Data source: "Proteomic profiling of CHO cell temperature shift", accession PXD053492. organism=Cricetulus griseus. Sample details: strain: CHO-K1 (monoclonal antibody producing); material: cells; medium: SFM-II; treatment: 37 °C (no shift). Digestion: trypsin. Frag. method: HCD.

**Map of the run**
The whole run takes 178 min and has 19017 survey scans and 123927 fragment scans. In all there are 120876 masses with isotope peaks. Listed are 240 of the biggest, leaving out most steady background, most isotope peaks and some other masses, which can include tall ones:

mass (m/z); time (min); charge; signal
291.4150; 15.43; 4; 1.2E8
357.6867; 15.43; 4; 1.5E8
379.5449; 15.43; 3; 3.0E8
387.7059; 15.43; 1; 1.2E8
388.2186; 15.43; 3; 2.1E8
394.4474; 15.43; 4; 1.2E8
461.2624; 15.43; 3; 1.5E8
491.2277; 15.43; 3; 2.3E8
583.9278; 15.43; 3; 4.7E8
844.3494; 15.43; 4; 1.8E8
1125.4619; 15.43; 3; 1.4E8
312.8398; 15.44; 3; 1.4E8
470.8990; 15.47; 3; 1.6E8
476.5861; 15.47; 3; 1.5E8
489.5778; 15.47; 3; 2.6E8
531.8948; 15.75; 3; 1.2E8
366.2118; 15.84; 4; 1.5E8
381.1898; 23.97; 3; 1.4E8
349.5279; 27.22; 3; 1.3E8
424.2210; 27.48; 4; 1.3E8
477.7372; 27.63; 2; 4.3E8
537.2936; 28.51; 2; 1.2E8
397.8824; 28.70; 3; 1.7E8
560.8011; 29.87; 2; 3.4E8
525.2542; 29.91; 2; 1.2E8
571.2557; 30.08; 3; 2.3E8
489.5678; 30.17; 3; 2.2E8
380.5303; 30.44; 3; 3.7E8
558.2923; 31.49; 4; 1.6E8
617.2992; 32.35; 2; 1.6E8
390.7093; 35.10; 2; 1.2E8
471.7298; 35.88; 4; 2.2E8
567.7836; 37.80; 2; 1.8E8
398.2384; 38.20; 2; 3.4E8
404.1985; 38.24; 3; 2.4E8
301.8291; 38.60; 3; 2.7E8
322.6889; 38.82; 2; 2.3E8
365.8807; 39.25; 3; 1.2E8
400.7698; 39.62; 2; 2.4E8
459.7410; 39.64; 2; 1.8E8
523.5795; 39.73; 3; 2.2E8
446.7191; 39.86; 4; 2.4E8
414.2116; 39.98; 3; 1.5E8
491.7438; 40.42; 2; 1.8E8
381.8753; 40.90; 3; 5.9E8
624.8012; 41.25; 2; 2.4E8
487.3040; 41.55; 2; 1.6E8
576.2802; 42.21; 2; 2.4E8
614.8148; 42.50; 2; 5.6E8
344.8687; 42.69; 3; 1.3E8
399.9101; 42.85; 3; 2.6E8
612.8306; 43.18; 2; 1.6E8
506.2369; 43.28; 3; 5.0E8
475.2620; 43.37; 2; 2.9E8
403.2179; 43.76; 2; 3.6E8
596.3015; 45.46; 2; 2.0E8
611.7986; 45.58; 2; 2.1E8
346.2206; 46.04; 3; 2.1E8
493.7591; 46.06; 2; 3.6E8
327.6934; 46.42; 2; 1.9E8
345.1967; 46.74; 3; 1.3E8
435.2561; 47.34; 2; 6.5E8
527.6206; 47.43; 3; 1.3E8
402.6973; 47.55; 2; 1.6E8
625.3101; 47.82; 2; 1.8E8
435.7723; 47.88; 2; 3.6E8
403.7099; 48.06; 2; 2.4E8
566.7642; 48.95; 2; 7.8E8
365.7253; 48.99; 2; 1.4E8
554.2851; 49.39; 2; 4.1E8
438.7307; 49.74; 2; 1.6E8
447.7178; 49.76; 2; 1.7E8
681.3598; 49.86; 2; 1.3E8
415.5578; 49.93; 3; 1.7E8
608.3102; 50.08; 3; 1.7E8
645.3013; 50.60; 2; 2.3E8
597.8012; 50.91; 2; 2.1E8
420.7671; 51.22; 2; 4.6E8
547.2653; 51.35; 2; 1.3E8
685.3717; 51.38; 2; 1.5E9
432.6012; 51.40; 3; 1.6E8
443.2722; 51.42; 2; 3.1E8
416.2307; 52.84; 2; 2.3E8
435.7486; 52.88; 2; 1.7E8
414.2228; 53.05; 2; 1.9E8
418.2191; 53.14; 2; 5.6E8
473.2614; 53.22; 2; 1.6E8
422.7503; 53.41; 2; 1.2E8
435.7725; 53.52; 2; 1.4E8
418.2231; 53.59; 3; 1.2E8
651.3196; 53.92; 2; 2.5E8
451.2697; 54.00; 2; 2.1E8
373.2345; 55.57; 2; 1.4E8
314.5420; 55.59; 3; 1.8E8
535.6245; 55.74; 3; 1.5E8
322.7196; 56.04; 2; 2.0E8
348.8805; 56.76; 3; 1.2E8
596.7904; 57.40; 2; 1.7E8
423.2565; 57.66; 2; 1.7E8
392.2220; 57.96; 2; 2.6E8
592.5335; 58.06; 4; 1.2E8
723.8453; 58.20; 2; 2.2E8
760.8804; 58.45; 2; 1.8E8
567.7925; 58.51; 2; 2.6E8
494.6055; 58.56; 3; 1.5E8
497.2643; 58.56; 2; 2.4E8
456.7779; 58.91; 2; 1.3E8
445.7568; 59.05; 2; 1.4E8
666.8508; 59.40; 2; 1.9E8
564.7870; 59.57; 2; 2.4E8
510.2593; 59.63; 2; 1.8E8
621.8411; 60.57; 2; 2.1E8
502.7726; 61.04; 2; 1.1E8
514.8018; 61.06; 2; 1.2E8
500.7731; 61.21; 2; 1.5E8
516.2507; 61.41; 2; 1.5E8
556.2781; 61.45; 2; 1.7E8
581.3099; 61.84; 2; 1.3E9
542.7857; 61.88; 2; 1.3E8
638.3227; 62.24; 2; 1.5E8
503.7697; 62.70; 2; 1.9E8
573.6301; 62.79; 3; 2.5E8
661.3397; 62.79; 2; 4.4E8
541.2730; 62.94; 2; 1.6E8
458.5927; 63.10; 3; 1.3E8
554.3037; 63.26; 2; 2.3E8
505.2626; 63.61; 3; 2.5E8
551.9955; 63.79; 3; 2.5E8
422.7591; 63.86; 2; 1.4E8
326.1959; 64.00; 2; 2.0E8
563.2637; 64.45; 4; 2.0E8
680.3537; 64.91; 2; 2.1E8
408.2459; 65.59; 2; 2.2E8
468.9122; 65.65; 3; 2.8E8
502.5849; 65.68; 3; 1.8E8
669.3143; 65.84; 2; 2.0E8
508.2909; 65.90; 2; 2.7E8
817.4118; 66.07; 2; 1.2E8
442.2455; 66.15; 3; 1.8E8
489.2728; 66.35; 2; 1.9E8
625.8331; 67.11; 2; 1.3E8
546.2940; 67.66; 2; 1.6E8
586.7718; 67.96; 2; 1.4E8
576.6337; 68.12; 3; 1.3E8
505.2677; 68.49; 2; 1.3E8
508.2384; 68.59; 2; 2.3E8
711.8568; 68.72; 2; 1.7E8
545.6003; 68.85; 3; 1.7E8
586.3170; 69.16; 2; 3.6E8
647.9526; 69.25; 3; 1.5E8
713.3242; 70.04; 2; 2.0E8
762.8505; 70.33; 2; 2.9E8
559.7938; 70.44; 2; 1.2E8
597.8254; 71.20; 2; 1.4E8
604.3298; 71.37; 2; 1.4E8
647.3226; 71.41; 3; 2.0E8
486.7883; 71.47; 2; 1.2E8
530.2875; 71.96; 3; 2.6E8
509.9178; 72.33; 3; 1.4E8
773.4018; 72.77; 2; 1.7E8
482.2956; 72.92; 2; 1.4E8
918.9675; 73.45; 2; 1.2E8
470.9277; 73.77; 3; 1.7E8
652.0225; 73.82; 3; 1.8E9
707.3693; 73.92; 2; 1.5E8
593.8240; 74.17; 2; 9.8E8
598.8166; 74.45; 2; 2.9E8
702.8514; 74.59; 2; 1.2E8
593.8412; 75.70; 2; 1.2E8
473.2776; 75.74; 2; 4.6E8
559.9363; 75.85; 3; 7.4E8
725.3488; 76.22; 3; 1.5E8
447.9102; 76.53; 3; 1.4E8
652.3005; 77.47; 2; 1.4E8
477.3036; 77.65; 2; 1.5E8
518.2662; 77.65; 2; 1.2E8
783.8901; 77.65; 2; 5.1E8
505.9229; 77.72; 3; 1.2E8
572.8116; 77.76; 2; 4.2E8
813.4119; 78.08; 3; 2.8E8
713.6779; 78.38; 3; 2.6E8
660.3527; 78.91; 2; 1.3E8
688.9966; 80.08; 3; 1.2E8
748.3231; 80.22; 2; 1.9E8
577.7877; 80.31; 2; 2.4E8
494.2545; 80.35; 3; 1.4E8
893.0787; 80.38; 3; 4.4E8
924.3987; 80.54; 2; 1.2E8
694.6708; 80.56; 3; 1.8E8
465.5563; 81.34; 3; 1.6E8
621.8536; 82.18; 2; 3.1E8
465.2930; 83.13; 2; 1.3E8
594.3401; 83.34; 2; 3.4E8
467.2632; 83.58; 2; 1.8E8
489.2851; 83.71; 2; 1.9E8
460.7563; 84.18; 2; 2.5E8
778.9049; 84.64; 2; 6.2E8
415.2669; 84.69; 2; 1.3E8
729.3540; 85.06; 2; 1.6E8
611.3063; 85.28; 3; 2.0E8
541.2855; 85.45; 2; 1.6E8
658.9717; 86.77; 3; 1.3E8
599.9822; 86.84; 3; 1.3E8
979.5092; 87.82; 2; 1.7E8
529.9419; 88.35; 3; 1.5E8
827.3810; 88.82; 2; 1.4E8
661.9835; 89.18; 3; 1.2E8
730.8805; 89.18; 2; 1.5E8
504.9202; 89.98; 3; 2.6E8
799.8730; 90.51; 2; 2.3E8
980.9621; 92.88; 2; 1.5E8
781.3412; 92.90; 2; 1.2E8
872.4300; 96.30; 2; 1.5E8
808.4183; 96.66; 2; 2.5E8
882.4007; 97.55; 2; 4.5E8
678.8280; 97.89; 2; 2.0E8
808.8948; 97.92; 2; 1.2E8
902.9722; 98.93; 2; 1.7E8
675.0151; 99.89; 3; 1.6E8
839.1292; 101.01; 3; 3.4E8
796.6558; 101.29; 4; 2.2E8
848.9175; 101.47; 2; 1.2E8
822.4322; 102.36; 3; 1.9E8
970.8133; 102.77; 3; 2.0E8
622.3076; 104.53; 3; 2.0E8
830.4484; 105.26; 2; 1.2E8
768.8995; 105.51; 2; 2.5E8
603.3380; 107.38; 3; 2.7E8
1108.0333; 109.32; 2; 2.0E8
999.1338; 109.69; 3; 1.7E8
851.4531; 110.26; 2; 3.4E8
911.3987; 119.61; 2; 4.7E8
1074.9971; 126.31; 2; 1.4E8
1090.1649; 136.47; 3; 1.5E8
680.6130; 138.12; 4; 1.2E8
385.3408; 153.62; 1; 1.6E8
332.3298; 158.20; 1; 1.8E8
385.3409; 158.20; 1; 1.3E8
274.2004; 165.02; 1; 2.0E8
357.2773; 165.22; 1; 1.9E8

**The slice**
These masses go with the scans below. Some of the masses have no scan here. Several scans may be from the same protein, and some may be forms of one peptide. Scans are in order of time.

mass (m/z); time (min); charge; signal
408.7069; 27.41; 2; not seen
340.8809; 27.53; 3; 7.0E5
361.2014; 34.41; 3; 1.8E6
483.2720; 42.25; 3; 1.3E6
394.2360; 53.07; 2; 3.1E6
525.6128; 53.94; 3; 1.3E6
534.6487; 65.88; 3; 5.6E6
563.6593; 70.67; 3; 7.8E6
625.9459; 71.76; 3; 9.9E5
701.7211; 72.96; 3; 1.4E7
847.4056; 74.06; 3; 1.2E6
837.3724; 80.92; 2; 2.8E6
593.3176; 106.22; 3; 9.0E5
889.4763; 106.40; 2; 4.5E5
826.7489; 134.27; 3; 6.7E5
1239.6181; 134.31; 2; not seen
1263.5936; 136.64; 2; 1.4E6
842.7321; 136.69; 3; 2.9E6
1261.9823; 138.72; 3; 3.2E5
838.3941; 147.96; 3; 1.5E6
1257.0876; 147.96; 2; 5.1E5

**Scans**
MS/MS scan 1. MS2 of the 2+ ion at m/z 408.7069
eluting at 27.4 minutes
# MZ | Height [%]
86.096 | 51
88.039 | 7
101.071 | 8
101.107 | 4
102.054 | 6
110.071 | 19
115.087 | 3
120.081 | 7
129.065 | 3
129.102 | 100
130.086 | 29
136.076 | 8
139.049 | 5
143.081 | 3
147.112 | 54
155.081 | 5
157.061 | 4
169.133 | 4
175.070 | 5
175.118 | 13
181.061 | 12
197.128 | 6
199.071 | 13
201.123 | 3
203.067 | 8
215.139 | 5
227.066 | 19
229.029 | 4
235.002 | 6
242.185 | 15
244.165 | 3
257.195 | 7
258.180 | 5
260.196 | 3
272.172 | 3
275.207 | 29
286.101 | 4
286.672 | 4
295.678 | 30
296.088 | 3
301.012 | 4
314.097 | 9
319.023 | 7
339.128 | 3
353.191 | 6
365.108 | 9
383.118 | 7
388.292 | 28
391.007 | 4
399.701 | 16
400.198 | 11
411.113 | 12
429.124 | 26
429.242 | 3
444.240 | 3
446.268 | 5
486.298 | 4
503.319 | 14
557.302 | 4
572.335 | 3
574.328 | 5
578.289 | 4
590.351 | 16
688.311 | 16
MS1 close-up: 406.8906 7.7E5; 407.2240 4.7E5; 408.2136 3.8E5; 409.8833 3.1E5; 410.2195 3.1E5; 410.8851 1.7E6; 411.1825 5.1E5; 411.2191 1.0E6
Interpretation: [-17.0265]-QDISDKK (80%); or [-17.0265]-QDSIDKK (15%)
The order of two neighbouring residues is in doubt.
Peak identities for the first candidate: 129.102 = y1-H2O, 147.112 = y1, 86.096 = immonium L/I, 295.678 = y5²⁺, 130.086 = y1-NH3, 275.207 = y2, 227.066 = b2, 590.351 = y5, 399.701 = precursor-H2O²⁺, 199.071 = a2, 400.198 = precursor-NH3²⁺, 101.071 = immonium Q, 257.195 = y2-H2O, 88.039 = immonium D, 353.191 = y6²⁺, 258.180 = y2-NH3, 101.107 = immonium K, 286.672 = y5-H2O²⁺, 572.335 = y5-H2O

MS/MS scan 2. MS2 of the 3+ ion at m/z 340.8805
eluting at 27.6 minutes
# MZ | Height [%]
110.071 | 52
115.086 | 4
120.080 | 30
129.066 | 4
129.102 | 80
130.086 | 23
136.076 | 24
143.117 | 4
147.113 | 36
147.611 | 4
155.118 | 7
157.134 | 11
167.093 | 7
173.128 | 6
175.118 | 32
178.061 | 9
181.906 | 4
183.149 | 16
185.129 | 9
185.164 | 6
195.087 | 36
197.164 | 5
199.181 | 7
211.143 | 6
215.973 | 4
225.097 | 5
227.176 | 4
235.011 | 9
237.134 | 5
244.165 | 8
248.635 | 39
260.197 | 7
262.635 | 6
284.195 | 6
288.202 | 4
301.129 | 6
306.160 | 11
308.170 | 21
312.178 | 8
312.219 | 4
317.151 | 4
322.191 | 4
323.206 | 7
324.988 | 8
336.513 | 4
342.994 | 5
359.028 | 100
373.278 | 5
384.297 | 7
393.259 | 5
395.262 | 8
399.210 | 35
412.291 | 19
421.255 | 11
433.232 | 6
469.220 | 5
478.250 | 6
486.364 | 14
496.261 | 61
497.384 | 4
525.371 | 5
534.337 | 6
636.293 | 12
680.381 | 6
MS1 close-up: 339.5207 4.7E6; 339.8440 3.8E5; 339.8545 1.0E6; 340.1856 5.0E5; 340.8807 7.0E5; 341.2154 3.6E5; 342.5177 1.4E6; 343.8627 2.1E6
Interpretation: KVLALPSHR (99%)
Peak identities: 496.261 = y4, 110.071 = immonium H, 248.635 = y4²⁺, 399.210 = y3, 175.118 = y1, 412.291 = b4, 312.178 = y2, 395.262 = b4-NH3, 384.297 = a4, 284.195 = VLA internal, 478.250 = y4-H2O, 211.143 = b2-NH3, 680.381 = y6, 525.371 = b5

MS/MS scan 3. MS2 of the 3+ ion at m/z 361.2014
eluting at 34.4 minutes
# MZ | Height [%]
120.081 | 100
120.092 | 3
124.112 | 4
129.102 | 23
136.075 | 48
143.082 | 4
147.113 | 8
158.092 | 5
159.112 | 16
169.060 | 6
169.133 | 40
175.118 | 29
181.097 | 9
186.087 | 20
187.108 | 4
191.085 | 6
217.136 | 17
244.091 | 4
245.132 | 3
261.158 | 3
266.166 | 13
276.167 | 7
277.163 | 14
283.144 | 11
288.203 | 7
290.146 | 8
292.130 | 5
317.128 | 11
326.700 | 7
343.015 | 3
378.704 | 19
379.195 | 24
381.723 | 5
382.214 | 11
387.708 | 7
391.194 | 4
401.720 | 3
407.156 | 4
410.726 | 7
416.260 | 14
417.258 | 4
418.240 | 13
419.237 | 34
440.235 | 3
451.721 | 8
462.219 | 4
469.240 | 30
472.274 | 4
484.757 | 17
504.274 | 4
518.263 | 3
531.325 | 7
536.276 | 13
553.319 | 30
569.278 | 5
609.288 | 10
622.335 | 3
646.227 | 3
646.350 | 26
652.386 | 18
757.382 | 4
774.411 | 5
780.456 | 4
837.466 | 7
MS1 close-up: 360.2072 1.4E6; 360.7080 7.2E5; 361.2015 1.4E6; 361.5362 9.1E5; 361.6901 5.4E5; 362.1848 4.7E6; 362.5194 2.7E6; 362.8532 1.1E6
Interpretation: LMGQVHQLR (99%)
Peak identities: 419.237 = y7²⁺, 553.319 = y4, 175.118 = y1, 652.386 = y5, 484.757 = y8²⁺, 217.136 = a2, 416.260 = y3, 277.163 = y4²⁺, 382.214 = y6-NH3²⁺, 317.128 = MGQ internal, 326.700 = y5²⁺, 288.203 = y2, 837.466 = y7, 410.726 = y7-NH3²⁺, 158.092 = y1-NH3, 245.132 = b2
Looks chimeric with: FYQDLKDR (3+), giving 290.146 = y2, 418.240 = y3, 531.325 = y4, 646.350 = y5, 774.411 = y6

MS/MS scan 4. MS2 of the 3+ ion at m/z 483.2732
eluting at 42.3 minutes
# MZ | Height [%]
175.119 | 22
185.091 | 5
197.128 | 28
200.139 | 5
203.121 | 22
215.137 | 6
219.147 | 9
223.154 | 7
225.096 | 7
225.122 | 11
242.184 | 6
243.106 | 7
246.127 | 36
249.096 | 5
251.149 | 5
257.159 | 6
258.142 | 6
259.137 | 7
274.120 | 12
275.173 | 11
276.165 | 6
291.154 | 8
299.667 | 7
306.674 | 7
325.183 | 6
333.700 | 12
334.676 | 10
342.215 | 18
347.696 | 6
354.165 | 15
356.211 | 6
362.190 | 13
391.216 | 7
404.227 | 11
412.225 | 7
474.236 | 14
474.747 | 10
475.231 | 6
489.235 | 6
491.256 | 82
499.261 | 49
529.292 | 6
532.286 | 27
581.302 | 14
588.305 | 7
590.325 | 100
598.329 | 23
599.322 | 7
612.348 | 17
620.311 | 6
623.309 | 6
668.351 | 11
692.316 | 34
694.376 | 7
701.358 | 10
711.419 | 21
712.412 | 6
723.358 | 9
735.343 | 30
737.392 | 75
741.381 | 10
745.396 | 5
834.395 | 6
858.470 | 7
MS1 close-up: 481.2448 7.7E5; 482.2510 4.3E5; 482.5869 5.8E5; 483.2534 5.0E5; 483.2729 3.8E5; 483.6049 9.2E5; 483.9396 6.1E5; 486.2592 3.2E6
Interpretation: LKNQNIFVSQTR (90%)
Peak identities: 590.325 = y5, 491.256 = y4, 737.392 = y6, 598.329 = b5, 175.119 = y1, 711.419 = b6, 581.302 = b5-NH3, 474.236 = y4-NH3, 404.227 = y3, 291.154 = b5-NH3²⁺, 694.376 = b6-NH3, 243.106 = NQ internal, 858.470 = b7, 299.667 = b5²⁺, 259.137 = y2-NH3, 347.696 = b6-NH3²⁺, 356.211 = b6²⁺, 276.165 = y2, 242.184 = b2

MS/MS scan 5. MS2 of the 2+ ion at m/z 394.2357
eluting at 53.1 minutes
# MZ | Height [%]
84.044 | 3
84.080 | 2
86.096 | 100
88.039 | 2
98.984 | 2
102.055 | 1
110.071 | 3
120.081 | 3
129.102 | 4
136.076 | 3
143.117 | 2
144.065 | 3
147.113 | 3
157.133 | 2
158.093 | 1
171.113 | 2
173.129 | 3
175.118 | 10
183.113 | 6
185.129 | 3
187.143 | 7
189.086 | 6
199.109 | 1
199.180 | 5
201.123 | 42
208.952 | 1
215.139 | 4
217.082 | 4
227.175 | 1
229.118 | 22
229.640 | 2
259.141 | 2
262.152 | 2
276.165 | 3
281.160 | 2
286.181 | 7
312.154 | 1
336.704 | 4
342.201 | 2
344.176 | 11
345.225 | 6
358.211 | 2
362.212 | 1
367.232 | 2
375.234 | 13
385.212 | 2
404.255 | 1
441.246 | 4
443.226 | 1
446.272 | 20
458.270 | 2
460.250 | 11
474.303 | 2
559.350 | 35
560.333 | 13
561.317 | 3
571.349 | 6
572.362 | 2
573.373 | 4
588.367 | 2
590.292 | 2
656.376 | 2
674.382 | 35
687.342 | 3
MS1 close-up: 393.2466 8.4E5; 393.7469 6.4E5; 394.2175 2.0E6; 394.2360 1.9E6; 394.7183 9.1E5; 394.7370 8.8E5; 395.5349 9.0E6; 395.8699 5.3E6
Interpretation: IDLAVTR (98%)
Peak identities: 86.096 = immonium L/I, 201.123 = a2, 674.382 = y6, 559.350 = y5, 229.118 = b2, 446.272 = y4, 375.234 = y3, 175.118 = y1, 276.165 = y2, 185.129 = LA internal, 157.133 = LA-CO internal, 259.141 = y2-NH3, 656.376 = y6-H2O, 88.039 = immonium D, 171.113 = AV internal, 342.201 = b3, 143.117 = AV-CO internal, 358.211 = y3-NH3, 158.093 = y1-NH3

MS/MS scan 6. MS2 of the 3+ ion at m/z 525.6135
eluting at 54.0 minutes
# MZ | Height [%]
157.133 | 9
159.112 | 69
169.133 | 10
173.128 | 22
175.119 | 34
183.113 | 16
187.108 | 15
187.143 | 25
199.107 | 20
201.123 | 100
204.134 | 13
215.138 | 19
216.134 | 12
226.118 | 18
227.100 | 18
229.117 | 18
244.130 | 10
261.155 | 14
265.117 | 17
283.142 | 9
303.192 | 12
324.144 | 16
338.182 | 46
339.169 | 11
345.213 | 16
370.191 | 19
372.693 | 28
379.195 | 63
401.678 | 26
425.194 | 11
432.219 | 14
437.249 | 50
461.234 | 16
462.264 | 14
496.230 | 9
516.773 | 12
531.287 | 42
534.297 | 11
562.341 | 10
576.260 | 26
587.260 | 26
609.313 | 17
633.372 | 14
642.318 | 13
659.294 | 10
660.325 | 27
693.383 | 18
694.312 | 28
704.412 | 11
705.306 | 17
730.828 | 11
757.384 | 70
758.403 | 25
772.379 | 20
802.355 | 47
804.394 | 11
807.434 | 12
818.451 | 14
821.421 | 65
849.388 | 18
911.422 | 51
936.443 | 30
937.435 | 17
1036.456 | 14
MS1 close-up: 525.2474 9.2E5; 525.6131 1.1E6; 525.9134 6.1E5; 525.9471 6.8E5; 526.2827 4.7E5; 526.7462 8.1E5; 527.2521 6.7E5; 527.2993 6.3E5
Interpretation: SIHVPVANPEVQER (99%)
Peak identities: 201.123 = b2, 757.384 = y6, 379.195 = y6²⁺, 437.249 = b4, 338.182 = b3, 531.287 = y4, 175.119 = y1, 660.325 = y5, 173.128 = a2, 370.191 = y6-H2O²⁺, 183.113 = b2-H2O, 818.451 = b8, 633.372 = b6, 432.219 = y3, 642.318 = y5-H2O, 704.412 = b7, 534.297 = b5, 283.142 = ANP internal
Looks chimeric with: LTWHAYPEDAENK (3+), giving 215.138 = b2, 261.155 = y2, 461.234 = y4, 576.260 = y5, 609.313 = b5, 705.306 = y6, 772.379 = b6, 802.355 = y7, 1036.456 = y9

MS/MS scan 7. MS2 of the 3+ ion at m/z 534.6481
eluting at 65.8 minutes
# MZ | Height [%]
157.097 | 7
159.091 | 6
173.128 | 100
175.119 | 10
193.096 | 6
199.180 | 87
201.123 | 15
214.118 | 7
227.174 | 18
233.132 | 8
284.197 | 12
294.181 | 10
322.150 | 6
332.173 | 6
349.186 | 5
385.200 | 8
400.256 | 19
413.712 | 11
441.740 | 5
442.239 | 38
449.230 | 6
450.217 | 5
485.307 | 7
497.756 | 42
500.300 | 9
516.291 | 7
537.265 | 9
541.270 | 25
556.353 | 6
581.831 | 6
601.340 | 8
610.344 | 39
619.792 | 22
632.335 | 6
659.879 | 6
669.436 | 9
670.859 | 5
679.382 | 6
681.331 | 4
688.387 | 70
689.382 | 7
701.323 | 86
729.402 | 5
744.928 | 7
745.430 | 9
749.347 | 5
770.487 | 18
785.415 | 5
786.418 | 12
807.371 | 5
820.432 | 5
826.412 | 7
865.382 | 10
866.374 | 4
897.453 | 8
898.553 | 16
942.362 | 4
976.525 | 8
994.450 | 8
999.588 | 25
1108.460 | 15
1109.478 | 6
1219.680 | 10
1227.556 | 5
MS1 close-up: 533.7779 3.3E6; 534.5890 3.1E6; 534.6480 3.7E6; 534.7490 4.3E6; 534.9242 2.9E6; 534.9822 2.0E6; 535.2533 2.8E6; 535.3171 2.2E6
Interpretation: LIGVGYTQTLRPGVK (99%)
Peak identities: 199.180 = a2, 688.387 = y13²⁺, 610.344 = y11²⁺, 999.588 = y9, 400.256 = y4, 770.487 = y7, 227.174 = b2, 898.553 = y8, 284.197 = b3, 1219.680 = y11, 669.436 = y6, 745.430 = y14²⁺ M+1, 500.300 = y9²⁺, 601.340 = y11-H2O²⁺, 744.928 = y14²⁺, 214.118 = GVG internal, 556.353 = y5, 679.382 = y13-H2O²⁺, 659.879 = y12²⁺, 581.831 = y10²⁺

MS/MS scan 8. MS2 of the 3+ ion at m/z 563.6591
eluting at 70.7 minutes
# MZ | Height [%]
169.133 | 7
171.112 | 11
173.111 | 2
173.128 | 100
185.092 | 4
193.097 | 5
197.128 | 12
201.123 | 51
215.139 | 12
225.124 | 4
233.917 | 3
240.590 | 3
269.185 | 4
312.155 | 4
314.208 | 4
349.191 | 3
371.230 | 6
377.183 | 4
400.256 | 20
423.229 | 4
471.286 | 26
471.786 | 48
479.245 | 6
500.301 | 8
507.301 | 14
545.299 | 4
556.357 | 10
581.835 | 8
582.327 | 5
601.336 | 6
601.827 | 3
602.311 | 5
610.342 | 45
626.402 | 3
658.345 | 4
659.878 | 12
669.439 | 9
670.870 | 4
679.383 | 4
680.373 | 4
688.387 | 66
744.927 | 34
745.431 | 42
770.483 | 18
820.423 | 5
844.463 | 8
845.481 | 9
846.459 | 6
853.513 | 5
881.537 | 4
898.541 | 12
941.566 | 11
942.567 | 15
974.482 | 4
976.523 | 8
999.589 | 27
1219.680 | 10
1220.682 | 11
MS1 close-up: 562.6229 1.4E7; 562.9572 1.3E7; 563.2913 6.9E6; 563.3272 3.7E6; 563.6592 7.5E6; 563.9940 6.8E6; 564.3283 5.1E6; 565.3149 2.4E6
Against scan 7, this peptide measures about 87.03 Da heavier. The peaks in common include scan 7's y9, y9²⁺, y10²⁺, y11, y11²⁺, y12²⁺, y13²⁺ and y14²⁺. Shifted by that mass: scan 7's b2 to 314.208 (b3 here), b3 to 371.230 (b4 here).
Interpretation: SLIGVGYTQTLRPGVK (99%)
Peak identities: 173.128 = a2, 688.387 = y13²⁺, 201.123 = b2, 610.342 = y11²⁺, 745.431 = y14²⁺ M+1, 744.927 = y14²⁺, 999.589 = y9, 400.256 = y4, 770.483 = y7, 898.541 = y8, 215.139 = TL internal, 659.878 = y12²⁺, 197.128 = TL-H2O internal, 1220.682 = y11 M+1, 171.112 = IG internal, 556.357 = y5, 1219.680 = y11, 669.439 = y6, 500.301 = y9²⁺, 581.835 = y10²⁺, 601.336 = y11-H2O²⁺, 371.230 = b4, 377.183 = GVGY internal, 679.383 = y13-H2O²⁺, 314.208 = b3, 601.827 = y11-NH3²⁺

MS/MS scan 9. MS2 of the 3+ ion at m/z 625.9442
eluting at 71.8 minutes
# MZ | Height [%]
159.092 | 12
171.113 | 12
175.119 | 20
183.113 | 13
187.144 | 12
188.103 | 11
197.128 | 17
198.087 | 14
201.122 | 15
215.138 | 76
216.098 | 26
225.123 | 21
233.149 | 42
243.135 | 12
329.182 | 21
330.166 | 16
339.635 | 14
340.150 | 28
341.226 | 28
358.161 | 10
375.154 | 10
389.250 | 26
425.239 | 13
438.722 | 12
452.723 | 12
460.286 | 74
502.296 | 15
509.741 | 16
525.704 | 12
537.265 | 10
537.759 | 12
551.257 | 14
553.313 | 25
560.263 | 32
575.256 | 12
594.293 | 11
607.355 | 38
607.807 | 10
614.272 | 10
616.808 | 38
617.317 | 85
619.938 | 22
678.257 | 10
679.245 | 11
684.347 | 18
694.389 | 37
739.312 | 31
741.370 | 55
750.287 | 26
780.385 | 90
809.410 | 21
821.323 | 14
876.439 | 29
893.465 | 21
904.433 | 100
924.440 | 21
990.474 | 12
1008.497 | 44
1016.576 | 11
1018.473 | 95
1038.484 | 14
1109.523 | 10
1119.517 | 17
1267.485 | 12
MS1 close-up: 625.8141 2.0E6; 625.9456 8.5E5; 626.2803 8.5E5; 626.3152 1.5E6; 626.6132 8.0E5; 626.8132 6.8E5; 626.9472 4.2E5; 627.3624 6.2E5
Interpretation: QDWEHAANDDSFATIR (99%)
Peak identities: 460.286 = y4, 607.355 = y5, 694.389 = y6, 750.287 = b6-NH3, 389.250 = y3, 216.098 = a2, 619.938 = precursor-H2O³⁺, 809.410 = y7, 924.440 = y8, 175.119 = y1, 1038.484 = y9, 821.323 = b7-NH3, 339.635 = b5-H2O²⁺, 159.092 = immonium W, 525.704 = b9-NH3²⁺, 679.245 = b5-NH3, 375.154 = b6-H2O²⁺, 678.257 = b5-H2O, 1109.523 = y10
Looks chimeric with: ELDLYDNQIK (2+), giving 243.135 = b2, 358.161 = b3, 502.296 = y4, 780.385 = y6, 1008.497 = y8

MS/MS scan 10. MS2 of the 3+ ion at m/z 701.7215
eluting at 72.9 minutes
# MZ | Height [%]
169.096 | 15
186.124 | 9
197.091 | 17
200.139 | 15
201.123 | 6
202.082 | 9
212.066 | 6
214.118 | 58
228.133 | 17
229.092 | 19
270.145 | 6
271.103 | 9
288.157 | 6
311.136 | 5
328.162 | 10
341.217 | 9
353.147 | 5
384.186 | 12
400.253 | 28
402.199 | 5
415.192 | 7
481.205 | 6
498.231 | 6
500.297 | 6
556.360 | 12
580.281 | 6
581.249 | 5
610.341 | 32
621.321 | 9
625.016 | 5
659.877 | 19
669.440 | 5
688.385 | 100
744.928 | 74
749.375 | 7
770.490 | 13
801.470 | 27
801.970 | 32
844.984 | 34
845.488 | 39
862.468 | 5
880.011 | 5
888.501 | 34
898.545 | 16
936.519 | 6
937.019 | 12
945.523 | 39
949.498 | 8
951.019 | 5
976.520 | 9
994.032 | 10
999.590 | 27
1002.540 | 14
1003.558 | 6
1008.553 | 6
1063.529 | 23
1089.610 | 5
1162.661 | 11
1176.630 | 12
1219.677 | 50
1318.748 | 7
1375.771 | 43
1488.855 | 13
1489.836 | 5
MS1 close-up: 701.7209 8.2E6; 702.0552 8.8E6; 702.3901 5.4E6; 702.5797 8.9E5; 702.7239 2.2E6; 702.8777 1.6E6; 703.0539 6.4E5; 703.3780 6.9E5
Against scan 8, this peptide measures about 414.19 Da heavier. Recurring here: that scan's y8, y9, y9²⁺, y11, y11²⁺, y12²⁺, y13²⁺ and y14²⁺.
Interpretation: VNNSSLIGVGYTQTLRPGVK (99%)
Peak identities: 688.385 = y13²⁺, 744.928 = y14²⁺, 214.118 = b2, 1219.677 = y11, 1375.771 = y13, 845.488 = y16²⁺ M+1, 945.523 = y18²⁺, 888.501 = y17²⁺, 844.984 = y16²⁺, 801.970 = y15²⁺ M+1, 610.341 = y11²⁺, 400.253 = y4, 801.470 = y15²⁺, 999.590 = y9, 659.877 = y12²⁺, 229.092 = NN internal, 197.091 = b2-NH3, 898.545 = y8, 1002.540 = y19²⁺, 1488.855 = y14, 770.490 = y7, 556.360 = y5, 937.019 = y18-NH3²⁺, 1162.661 = y10, 328.162 = b3, 994.032 = y19-NH3²⁺, 202.082 = NS internal, 186.124 = a2, 415.192 = b4, 1318.748 = y12, 270.145 = SSL-H2O internal, 201.123 = SL internal, 936.519 = y18-H2O²⁺, 500.297 = y9²⁺, 288.157 = SSL internal, 402.199 = NSSL internal, 311.136 = b3-NH3, 669.440 = y6
Looks chimeric with: NLLNSLQSSGVGSK (2+), giving 228.133 = b2, 341.217 = b3, 621.321 = y7, 749.375 = y8, 949.498 = y10, 1063.529 = y11

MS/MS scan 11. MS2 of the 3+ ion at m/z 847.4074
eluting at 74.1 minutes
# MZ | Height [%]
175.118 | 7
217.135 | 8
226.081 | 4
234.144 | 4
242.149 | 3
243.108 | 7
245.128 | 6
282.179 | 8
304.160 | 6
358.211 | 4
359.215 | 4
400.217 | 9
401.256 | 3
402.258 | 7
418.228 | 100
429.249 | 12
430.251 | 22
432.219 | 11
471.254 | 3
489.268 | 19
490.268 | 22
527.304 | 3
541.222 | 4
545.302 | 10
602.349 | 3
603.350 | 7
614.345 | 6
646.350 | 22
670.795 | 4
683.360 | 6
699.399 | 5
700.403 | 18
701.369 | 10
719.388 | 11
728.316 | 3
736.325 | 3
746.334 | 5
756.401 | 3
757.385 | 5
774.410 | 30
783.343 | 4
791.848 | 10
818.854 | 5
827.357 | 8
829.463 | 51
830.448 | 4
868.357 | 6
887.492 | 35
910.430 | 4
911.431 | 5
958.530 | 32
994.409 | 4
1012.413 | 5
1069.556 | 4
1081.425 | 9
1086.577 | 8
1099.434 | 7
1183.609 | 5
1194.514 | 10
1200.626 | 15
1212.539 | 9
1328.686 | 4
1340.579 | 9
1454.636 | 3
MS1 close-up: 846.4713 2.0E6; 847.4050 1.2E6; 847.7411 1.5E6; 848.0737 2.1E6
Interpretation: IMQDHNEGSSLQNQALQTLQER (99%)
Peak identities: 887.492 = y7, 958.530 = y8, 774.410 = y6, 646.350 = y5, 1200.626 = y10, 432.219 = y3, 1194.514 = b11-H2O, 545.302 = y4, 791.848 = b14²⁺, 1340.579 = b12, 1212.539 = b11, 1081.425 = b10-H2O, 217.135 = a2, 1086.577 = y9, 827.357 = b15²⁺, 175.118 = y1, 1099.434 = b10, 243.108 = QN internal, 868.357 = b7, 245.128 = b2, 304.160 = y2, 818.854 = b15-NH3²⁺, 757.385 = y6-NH3, 1183.609 = y10-NH3, 1012.413 = b9, 783.343 = b14-NH3²⁺, 1328.686 = y11, 670.795 = b12²⁺, 1069.556 = y9-NH3, 541.222 = b10-H2O²⁺, 994.409 = b9-H2O, 471.254 = y8-NH3²⁺, 1454.636 = b13, 242.149 = LQ internal, 756.401 = y6-H2O

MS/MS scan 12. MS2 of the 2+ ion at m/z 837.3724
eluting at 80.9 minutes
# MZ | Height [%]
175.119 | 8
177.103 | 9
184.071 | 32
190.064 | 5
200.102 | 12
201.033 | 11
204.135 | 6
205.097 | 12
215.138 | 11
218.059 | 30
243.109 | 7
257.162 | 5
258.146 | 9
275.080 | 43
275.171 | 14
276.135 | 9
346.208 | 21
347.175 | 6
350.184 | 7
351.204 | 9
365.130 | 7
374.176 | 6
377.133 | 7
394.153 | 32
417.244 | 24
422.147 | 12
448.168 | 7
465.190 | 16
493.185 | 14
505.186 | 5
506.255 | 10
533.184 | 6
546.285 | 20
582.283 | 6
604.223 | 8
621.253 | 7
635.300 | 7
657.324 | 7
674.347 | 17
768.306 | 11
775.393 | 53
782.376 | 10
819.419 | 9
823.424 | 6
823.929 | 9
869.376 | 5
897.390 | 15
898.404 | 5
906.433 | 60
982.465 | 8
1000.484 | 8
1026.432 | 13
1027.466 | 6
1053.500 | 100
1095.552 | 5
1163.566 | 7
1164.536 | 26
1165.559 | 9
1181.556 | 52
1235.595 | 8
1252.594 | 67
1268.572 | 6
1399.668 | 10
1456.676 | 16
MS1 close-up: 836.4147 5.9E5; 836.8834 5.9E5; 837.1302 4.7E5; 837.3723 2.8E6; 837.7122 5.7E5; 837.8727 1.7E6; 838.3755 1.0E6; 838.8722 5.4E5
Interpretation: GC[+57.0215]GFAQFMTQEAAQK (99%)
Peak identities: 1053.500 = y9, 1252.594 = y11, 906.433 = y8, 775.393 = y7, 1181.556 = y10, 275.080 = b3, 394.153 = a4, 218.059 = b2, 1164.536 = y10-NH3, 417.244 = y4, 346.208 = y3, 546.285 = y5, 674.347 = y6, 465.190 = a5, 1456.676 = y13, 493.185 = b5, 275.171 = y2, 422.147 = b4, 200.102 = AQ internal, 205.097 = GF internal, 768.306 = b7, 1399.668 = y12, 276.135 = QF internal, 258.146 = y2-NH3, 177.103 = GF-CO internal, 604.223 = b6-NH3, 657.324 = y6-NH3, 582.283 = y10-H2O²⁺, 257.162 = y2-H2O, 190.064 = a2
Looks chimeric with: EIETYHNLLEGGQEDFESSGAGK (3+), giving 204.135 = y2, 506.255 = y6, 635.300 = y7, 897.390 = y9, 1026.432 = y10

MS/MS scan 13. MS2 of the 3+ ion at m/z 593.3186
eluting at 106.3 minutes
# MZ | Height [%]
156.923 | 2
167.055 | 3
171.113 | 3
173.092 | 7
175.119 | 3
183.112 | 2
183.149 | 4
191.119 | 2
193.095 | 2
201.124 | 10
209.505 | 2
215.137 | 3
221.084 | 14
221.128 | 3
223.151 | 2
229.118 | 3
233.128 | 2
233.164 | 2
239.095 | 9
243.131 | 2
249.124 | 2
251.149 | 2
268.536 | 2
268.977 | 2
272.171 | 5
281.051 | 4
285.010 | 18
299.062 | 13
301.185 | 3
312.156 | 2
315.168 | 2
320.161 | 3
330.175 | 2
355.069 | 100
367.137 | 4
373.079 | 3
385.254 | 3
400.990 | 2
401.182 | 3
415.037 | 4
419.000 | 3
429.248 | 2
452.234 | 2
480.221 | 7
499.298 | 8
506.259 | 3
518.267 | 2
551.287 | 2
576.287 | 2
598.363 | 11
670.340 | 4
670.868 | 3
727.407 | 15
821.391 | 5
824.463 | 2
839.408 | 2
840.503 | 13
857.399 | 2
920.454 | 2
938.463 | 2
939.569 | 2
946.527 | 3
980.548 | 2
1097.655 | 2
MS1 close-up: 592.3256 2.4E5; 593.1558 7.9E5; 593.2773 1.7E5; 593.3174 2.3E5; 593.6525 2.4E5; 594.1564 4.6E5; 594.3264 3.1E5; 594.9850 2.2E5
Interpretation: TAFTPYGTVLEVNIPR (99%)
Peak identities: 727.407 = y6, 840.503 = y7, 598.363 = y5, 499.298 = y4, 173.092 = b2, 272.171 = y2, 821.391 = b8-H2O, 670.868 = y12-NH3²⁺, 175.119 = y1, 385.254 = y3, 320.161 = b3, 920.454 = b9-H2O, 839.408 = b8, 939.569 = y8, 938.463 = b9, 518.267 = b5

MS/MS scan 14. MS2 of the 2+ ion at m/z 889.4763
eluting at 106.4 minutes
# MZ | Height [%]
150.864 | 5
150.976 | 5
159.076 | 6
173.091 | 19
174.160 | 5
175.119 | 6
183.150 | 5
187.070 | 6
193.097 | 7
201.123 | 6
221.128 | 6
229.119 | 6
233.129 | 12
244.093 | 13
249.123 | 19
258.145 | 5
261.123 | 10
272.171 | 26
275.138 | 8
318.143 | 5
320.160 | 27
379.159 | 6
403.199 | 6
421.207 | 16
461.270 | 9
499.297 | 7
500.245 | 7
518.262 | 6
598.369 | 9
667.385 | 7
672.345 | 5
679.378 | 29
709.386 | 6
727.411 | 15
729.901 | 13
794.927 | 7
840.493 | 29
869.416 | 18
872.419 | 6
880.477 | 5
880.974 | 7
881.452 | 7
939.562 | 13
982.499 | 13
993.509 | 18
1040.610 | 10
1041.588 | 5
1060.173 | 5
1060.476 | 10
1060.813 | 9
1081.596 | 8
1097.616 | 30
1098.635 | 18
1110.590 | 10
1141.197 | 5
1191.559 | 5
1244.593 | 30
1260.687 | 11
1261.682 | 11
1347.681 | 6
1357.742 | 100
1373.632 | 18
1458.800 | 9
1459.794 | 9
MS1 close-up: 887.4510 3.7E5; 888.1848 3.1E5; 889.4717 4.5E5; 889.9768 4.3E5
The same neutral mass as scan 13, at another charge and at about the same time. The peaks in common include scan 13's b5, y1, y2, y4, y5, y6, y7 and y8.
Interpretation: TAFTPYGTVLEVNIPR (99%)
Peak identities: 1357.742 = y12, 1097.616 = y10, 840.493 = y7, 679.378 = y12²⁺, 320.160 = b3, 272.171 = y2, 249.123 = FT internal, 173.091 = b2, 421.207 = b4, 727.411 = y6, 939.562 = y8, 729.901 = y13²⁺, 233.129 = PY-CO internal, 1261.682 = y11 M+1, 1260.687 = y11, 1040.610 = y9, 261.123 = PY internal, 598.369 = y5, 1459.794 = y13 M+1, 1458.800 = y13, 794.927 = y14-NH3²⁺, 499.297 = y4, 880.974 = precursor-NH3²⁺, 500.245 = b5-H2O, 518.262 = b5, 403.199 = b4-H2O, 175.119 = y1, 221.128 = FT-CO internal, 159.076 = GT internal, 201.123 = TV internal, 229.119 = EV internal, 709.386 = y6-H2O, 318.143 = PYG internal, 258.145 = GTV internal, 880.477 = precursor-H2O²⁺
Looks chimeric with: DAGYEFDIC[+57.0215]FTSVQK (2+), giving 187.070 = b2, 244.093 = b3, 461.270 = y4, 869.416 = y7, 982.499 = y8, 1244.593 = y10, 1373.632 = y11

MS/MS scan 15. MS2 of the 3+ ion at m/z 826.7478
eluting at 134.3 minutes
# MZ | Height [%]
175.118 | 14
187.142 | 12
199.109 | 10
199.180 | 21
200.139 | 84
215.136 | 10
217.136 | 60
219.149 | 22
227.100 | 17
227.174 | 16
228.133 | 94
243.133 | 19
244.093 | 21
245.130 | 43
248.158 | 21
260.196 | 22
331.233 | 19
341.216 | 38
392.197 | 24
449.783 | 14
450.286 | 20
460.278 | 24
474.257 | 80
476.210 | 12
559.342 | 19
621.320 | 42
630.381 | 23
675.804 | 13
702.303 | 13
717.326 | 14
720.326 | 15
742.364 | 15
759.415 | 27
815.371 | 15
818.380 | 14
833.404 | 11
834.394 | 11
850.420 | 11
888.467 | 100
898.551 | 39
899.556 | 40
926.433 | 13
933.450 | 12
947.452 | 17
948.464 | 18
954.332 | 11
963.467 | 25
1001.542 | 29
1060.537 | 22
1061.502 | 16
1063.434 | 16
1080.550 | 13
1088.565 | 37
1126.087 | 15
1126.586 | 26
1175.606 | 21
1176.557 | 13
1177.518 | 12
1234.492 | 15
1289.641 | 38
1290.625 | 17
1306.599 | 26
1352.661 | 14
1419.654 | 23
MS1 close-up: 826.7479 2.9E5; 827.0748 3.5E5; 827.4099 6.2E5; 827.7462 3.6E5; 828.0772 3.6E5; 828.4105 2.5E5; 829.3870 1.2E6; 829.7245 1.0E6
Interpretation: LMFVNDINLENSSLEEAVEALK (99%)
Peak identities: 888.467 = y8, 217.136 = a2, 245.130 = b2, 1289.641 = y12, 1088.565 = y10, 1001.542 = y9, 759.415 = y7, 392.197 = b3, 460.278 = y4, 630.381 = y6, 260.196 = y2, 1060.537 = b9, 1175.606 = y11, 331.233 = y3, 559.342 = y5, 948.464 = b8 M+1, 947.452 = b8, 720.326 = b6, 476.210 = FVND internal, 833.404 = b7
Looks chimeric with: NIIPFDQMTIDDLNEVFPETK (3+), giving 228.133 = b2, 248.158 = y2, 341.216 = b3, 621.320 = y5, 963.467 = y8, 1306.599 = y11

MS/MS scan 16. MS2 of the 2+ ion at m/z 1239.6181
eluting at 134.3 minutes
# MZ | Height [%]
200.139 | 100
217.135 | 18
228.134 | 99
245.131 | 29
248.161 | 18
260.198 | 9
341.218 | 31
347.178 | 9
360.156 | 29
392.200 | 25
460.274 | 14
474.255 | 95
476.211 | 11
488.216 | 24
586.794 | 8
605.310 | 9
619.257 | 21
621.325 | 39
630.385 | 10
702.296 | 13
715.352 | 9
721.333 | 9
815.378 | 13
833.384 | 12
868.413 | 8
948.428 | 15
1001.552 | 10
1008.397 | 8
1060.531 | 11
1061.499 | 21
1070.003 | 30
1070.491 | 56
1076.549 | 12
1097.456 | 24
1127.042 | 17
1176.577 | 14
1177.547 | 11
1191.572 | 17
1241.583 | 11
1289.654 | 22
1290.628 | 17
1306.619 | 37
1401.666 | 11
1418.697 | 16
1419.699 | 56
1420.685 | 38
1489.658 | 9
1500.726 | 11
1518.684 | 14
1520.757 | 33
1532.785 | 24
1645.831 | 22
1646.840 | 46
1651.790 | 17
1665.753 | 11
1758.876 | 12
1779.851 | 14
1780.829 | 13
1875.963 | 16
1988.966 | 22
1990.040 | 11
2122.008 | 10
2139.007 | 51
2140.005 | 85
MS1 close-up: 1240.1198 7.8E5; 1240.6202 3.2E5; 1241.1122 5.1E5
Same neutral mass as scan 15, at another charge and at about the same time. Shared peaks include that scan's b2, b3, b9, y2, y4, y6, y9 and y12.
Interpretation: LMFVNDINLENSSLEEAVEALK (90%)
Peak identities: 245.131 = b2, 392.200 = b3, 1645.831 = y15, 1289.654 = y12, 217.135 = a2, 1418.697 = y13, 460.274 = y4, 1060.531 = b9, 1401.666 = y13-NH3, 630.385 = y6, 1001.552 = y9, 260.198 = y2, 605.310 = b5
Looks chimeric with: NIIPFDQMTIDDLNEVFPETK (2+), giving 228.134 = b2, 248.161 = y2, 341.218 = b3, 474.255 = y4, 621.325 = y5, 1306.619 = y11, 1419.699 = y12, 1651.790 = y14, 1779.851 = y15

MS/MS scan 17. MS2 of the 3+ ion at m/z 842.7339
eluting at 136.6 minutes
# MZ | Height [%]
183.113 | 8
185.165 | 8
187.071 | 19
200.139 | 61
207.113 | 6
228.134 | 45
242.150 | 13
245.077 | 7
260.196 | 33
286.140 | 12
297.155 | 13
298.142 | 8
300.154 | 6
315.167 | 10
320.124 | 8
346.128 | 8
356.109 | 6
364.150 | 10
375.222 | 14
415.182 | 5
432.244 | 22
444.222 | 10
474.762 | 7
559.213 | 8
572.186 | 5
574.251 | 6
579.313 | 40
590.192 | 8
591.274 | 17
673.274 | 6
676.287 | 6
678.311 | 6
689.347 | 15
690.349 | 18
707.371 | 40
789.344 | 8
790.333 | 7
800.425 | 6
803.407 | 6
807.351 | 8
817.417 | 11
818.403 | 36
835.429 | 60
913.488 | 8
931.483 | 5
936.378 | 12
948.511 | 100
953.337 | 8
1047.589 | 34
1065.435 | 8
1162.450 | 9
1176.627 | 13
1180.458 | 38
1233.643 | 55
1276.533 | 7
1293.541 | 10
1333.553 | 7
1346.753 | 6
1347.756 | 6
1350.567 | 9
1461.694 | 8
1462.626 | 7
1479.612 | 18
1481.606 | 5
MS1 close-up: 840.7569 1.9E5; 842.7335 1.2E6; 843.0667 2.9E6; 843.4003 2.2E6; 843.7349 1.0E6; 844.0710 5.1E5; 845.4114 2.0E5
Interpretation: NLSFESEEEDLGEVLQQFGDLK (99%)
Peak identities: 948.511 = y8, 200.139 = a2, 835.429 = y7, 1233.643 = y11, 228.134 = b2, 579.313 = y5, 707.371 = y6, 1180.458 = b10, 818.403 = y7-NH3, 1047.589 = y9, 260.196 = y2, 432.244 = y4, 187.071 = GE internal, 690.349 = y6-NH3, 1479.612 = b13, 591.274 = b5, 375.222 = y3, 1176.627 = y10, 297.155 = b3-H2O, 242.150 = LQ internal, 286.140 = DLG internal, 817.417 = y7-H2O, 315.167 = b3, 1293.541 = b11, 444.222 = b4-H2O, 364.150 = SFE internal, 1350.567 = b12, 1162.450 = b10-H2O, 298.142 = b3-NH3, 807.351 = b7, 320.124 = FGD internal, 1065.435 = b9, 789.344 = b7-H2O, 474.762 = y8²⁺, 1333.553 = b12-NH3, 790.333 = b7-NH3, 1276.533 = b11-NH3, 245.077 = ED internal, 300.154 = LGE internal, 678.311 = b6, 574.251 = b5-NH3, 415.182 = EDLG internal, 931.483 = y8-NH3

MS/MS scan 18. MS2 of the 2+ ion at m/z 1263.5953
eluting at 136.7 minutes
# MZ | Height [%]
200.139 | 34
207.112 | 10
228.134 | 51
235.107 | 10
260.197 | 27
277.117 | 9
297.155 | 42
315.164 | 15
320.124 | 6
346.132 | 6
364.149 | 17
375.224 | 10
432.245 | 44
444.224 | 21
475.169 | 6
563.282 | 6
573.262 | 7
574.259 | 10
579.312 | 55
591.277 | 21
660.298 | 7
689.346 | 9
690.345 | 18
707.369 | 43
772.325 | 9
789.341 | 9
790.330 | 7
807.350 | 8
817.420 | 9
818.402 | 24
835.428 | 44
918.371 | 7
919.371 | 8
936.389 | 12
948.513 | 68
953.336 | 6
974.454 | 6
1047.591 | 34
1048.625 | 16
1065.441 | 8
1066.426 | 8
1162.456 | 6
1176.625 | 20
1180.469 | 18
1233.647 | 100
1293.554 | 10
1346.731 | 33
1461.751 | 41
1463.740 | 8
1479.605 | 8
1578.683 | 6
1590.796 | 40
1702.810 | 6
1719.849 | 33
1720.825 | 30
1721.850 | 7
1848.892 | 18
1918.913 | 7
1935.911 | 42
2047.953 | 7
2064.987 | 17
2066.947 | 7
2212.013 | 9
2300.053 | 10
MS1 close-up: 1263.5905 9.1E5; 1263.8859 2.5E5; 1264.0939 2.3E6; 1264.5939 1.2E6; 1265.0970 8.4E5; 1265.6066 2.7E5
The same neutral mass as scan 17, at another charge and at about the same time. The peaks in common include that scan's y4, y5, y6, y7, y8, y9, y10 and y11.
Interpretation: NLSFESEEEDLGEVLQQFGDLK (99%)
Peak identities: 1233.647 = y11, 948.513 = y8, 579.312 = y5, 228.134 = b2, 835.428 = y7, 432.245 = y4, 707.369 = y6, 1935.911 = y17, 297.155 = b3-H2O, 1461.751 = y13, 1590.796 = y14, 200.139 = a2, 1047.591 = y9, 1719.849 = y15, 1346.731 = y12, 260.197 = y2, 818.402 = y7-NH3, 591.277 = b5, 444.224 = b4-H2O, 1176.625 = y10, 1180.469 = b10, 690.345 = y6-NH3, 1848.892 = y16, 2064.987 = y18, 364.149 = SFE internal, 315.164 = b3, 936.389 = b8, 207.112 = SF-CO internal, 375.224 = y3, 1293.554 = b11, 574.259 = b5-NH3, 235.107 = SF internal, 2212.013 = y19, 277.117 = FE internal, 789.341 = b7-H2O, 817.420 = y7-H2O, 919.371 = b8-NH3, 1065.441 = b9, 807.350 = b7, 1479.605 = b13, 573.262 = b5-H2O, 1918.913 = y17-NH3, 2047.953 = y18-NH3, 660.298 = b6-H2O, 918.371 = b8-H2O, 790.330 = b7-NH3, 1162.456 = b10-H2O, 475.169 = ESEE internal, 1702.810 = y15-NH3, 320.124 = FGD internal, 563.282 = a5, 1578.683 = b14

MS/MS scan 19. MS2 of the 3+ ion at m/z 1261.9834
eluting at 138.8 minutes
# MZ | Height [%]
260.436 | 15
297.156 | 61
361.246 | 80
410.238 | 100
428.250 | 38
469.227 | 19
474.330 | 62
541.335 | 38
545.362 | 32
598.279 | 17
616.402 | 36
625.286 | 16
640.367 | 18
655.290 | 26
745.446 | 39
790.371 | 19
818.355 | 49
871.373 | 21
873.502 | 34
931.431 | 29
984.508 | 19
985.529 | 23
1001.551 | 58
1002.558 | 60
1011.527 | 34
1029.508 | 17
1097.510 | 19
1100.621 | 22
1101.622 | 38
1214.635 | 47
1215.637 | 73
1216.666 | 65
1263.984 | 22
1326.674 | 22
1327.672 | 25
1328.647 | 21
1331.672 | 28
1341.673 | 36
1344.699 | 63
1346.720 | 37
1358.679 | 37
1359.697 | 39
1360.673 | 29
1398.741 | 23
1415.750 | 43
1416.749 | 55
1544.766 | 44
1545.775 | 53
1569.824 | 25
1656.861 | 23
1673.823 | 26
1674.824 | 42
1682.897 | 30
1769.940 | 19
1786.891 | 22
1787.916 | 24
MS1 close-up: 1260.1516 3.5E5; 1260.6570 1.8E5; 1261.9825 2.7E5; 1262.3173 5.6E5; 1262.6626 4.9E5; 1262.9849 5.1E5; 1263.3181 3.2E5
Interpretation: NISILPIEEEGYPLLSTQLEEAEDVQQEAALLTK (99%)
Peak identities: 410.238 = b4-H2O, 361.246 = y3, 1215.637 = y11, 1344.699 = y12, 474.330 = y4, 297.156 = b3-H2O, 1002.558 = y9 M+1, 1001.551 = y9, 1416.749 = y13 M+1, 1545.775 = y14 M+1, 1544.766 = y14, 1415.750 = y13, 1674.824 = y15 M+1, 745.446 = y7, 428.250 = b4, 541.335 = b5, 1358.679 = b12, 1341.673 = b12-NH3, 616.402 = y6, 873.502 = y8, 545.362 = y5, 655.290 = PIEEEG internal, 1673.823 = y15, 1327.672 = y12-NH3, 1100.621 = y10, 1786.891 = y16, 1326.674 = y12-H2O, 469.227 = PIEE internal, 1769.940 = y32-H2O²⁺, 640.367 = PLLSTQ internal

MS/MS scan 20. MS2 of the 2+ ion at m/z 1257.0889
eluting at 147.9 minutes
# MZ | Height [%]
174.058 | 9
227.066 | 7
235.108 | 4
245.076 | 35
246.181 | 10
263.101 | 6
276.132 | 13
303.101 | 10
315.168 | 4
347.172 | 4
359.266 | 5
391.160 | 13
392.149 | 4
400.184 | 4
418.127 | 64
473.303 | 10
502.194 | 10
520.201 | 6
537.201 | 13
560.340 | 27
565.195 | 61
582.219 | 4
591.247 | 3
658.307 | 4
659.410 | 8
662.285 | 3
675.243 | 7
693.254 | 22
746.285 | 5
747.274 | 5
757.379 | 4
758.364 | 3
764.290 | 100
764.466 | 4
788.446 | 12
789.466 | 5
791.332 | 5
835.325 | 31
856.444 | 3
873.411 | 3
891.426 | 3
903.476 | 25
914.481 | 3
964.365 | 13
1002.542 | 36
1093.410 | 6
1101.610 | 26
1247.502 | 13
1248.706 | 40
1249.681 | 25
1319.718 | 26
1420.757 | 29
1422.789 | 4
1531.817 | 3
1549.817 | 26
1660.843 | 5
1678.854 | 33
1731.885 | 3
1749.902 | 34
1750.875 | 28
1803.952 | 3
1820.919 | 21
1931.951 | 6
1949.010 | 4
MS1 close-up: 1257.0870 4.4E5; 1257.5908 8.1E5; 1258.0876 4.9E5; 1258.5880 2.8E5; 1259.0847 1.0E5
Interpretation: [+42.0106]-MEDFQAAEETAFVVDEVSNIVK (99%)
Peak identities: 764.290 = b6, 418.127 = b3, 565.195 = b4, 1002.542 = y9, 245.076 = ED internal, 1749.902 = y16, 1678.854 = y15, 835.325 = b7, 1420.757 = y13, 560.340 = y5, 1101.610 = y10, 1549.817 = y14, 1319.718 = y12, 903.476 = y8, 693.254 = b5, 1820.919 = y17, 537.201 = a4, 391.160 = DFQ internal, 964.365 = b8, 1247.502 = b11-H2O, 276.132 = FQ internal, 788.446 = y7, 303.101 = b2, 473.303 = y4, 246.181 = y2, 174.058 = b1, 659.410 = y6, 227.066 = ED-H2O internal, 675.243 = b5-H2O, 263.101 = DF internal, 520.201 = EDFQ internal, 1093.410 = b9, 1931.951 = y18-NH3, 746.285 = b6-H2O, 359.266 = y3, 1660.843 = y15-H2O, 747.274 = b6-NH3, 400.184 = QAAE internal, 235.108 = DF-CO internal, 315.168 = SNI internal, 1949.010 = y18, 347.172 = FQA internal, 1731.885 = y16-H2O, 1531.817 = y14-H2O

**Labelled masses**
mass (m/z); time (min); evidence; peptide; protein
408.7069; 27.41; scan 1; [-17.0265]-QDISDKK (uncertain); Cab39, if the peptide is right
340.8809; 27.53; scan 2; KVLALPSHR; Rbm28
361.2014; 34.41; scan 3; LMGQVHQLR; Golga5
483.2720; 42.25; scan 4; LKNQNIFVSQTR; Rbm28
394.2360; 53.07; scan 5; IDLAVTR; Rbm28
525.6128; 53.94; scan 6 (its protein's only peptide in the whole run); SIHVPVANPEVQER; Nkapd1 (rests on one peptide)
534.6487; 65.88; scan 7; LIGVGYTQTLRPGVK; Vdac2
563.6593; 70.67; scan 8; SLIGVGYTQTLRPGVK; Vdac2
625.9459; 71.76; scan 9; QDWEHAANDDSFATIR; Stat1
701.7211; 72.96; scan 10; VNNSSLIGVGYTQTLRPGVK; Vdac2
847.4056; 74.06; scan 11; IMQDHNEGSSLQNQALQTLQER; Golga5
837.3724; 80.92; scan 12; GC[+57.0215]GFAQFMTQEAAQK; Rbm28
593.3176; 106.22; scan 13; TAFTPYGTVLEVNIPR; Rbm28
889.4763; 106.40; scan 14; TAFTPYGTVLEVNIPR; Rbm28
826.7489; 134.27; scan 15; LMFVNDINLENSSLEEAVEALK; Mpdz
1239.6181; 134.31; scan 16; LMFVNDINLENSSLEEAVEALK; Mpdz
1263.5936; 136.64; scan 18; NLSFESEEEDLGEVLQQFGDLK; Rbm28
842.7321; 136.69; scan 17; NLSFESEEEDLGEVLQQFGDLK; Rbm28
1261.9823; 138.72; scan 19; NISILPIEEEGYPLLSTQLEEAEDVQQEAALLTK; Mpdz
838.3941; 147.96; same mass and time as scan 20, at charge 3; [+42.0106]-MEDFQAAEETAFVVDEVSNIVK; Dynlt1
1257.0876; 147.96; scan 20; [+42.0106]-MEDFQAAEETAFVVDEVSNIVK; Dynlt1

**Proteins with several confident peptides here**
- Scans 2, 4, 5, 12, 13, 14, 17 and 18: 6 peptides of RNA-binding protein 28 (Rbm28, A0A3L7IIC6). These scans cover residues 132-147, 362-383, 398-412, 435-441, 498-509 and 689-697 of its 779 residues.
- Scans 3 and 11: 2 peptides of Golgin subfamily A member 5 (Golga5, G3I1H4). These scans cover residues 334-355 and 487-495 of its 733 residues.
- Scans 7, 8 and 10: 3 peptides of Non-selective voltage-gated ion channel VDAC2 (Vdac2, G3GWR2). These scans cover residues 249-268 of its 295 residues.
- Scans 15, 16 and 19: 2 peptides of Multiple PDZ domain protein (Mpdz, A0A8C2N0K3). These scans cover residues 507-540 and 751-772 of its 2064 residues.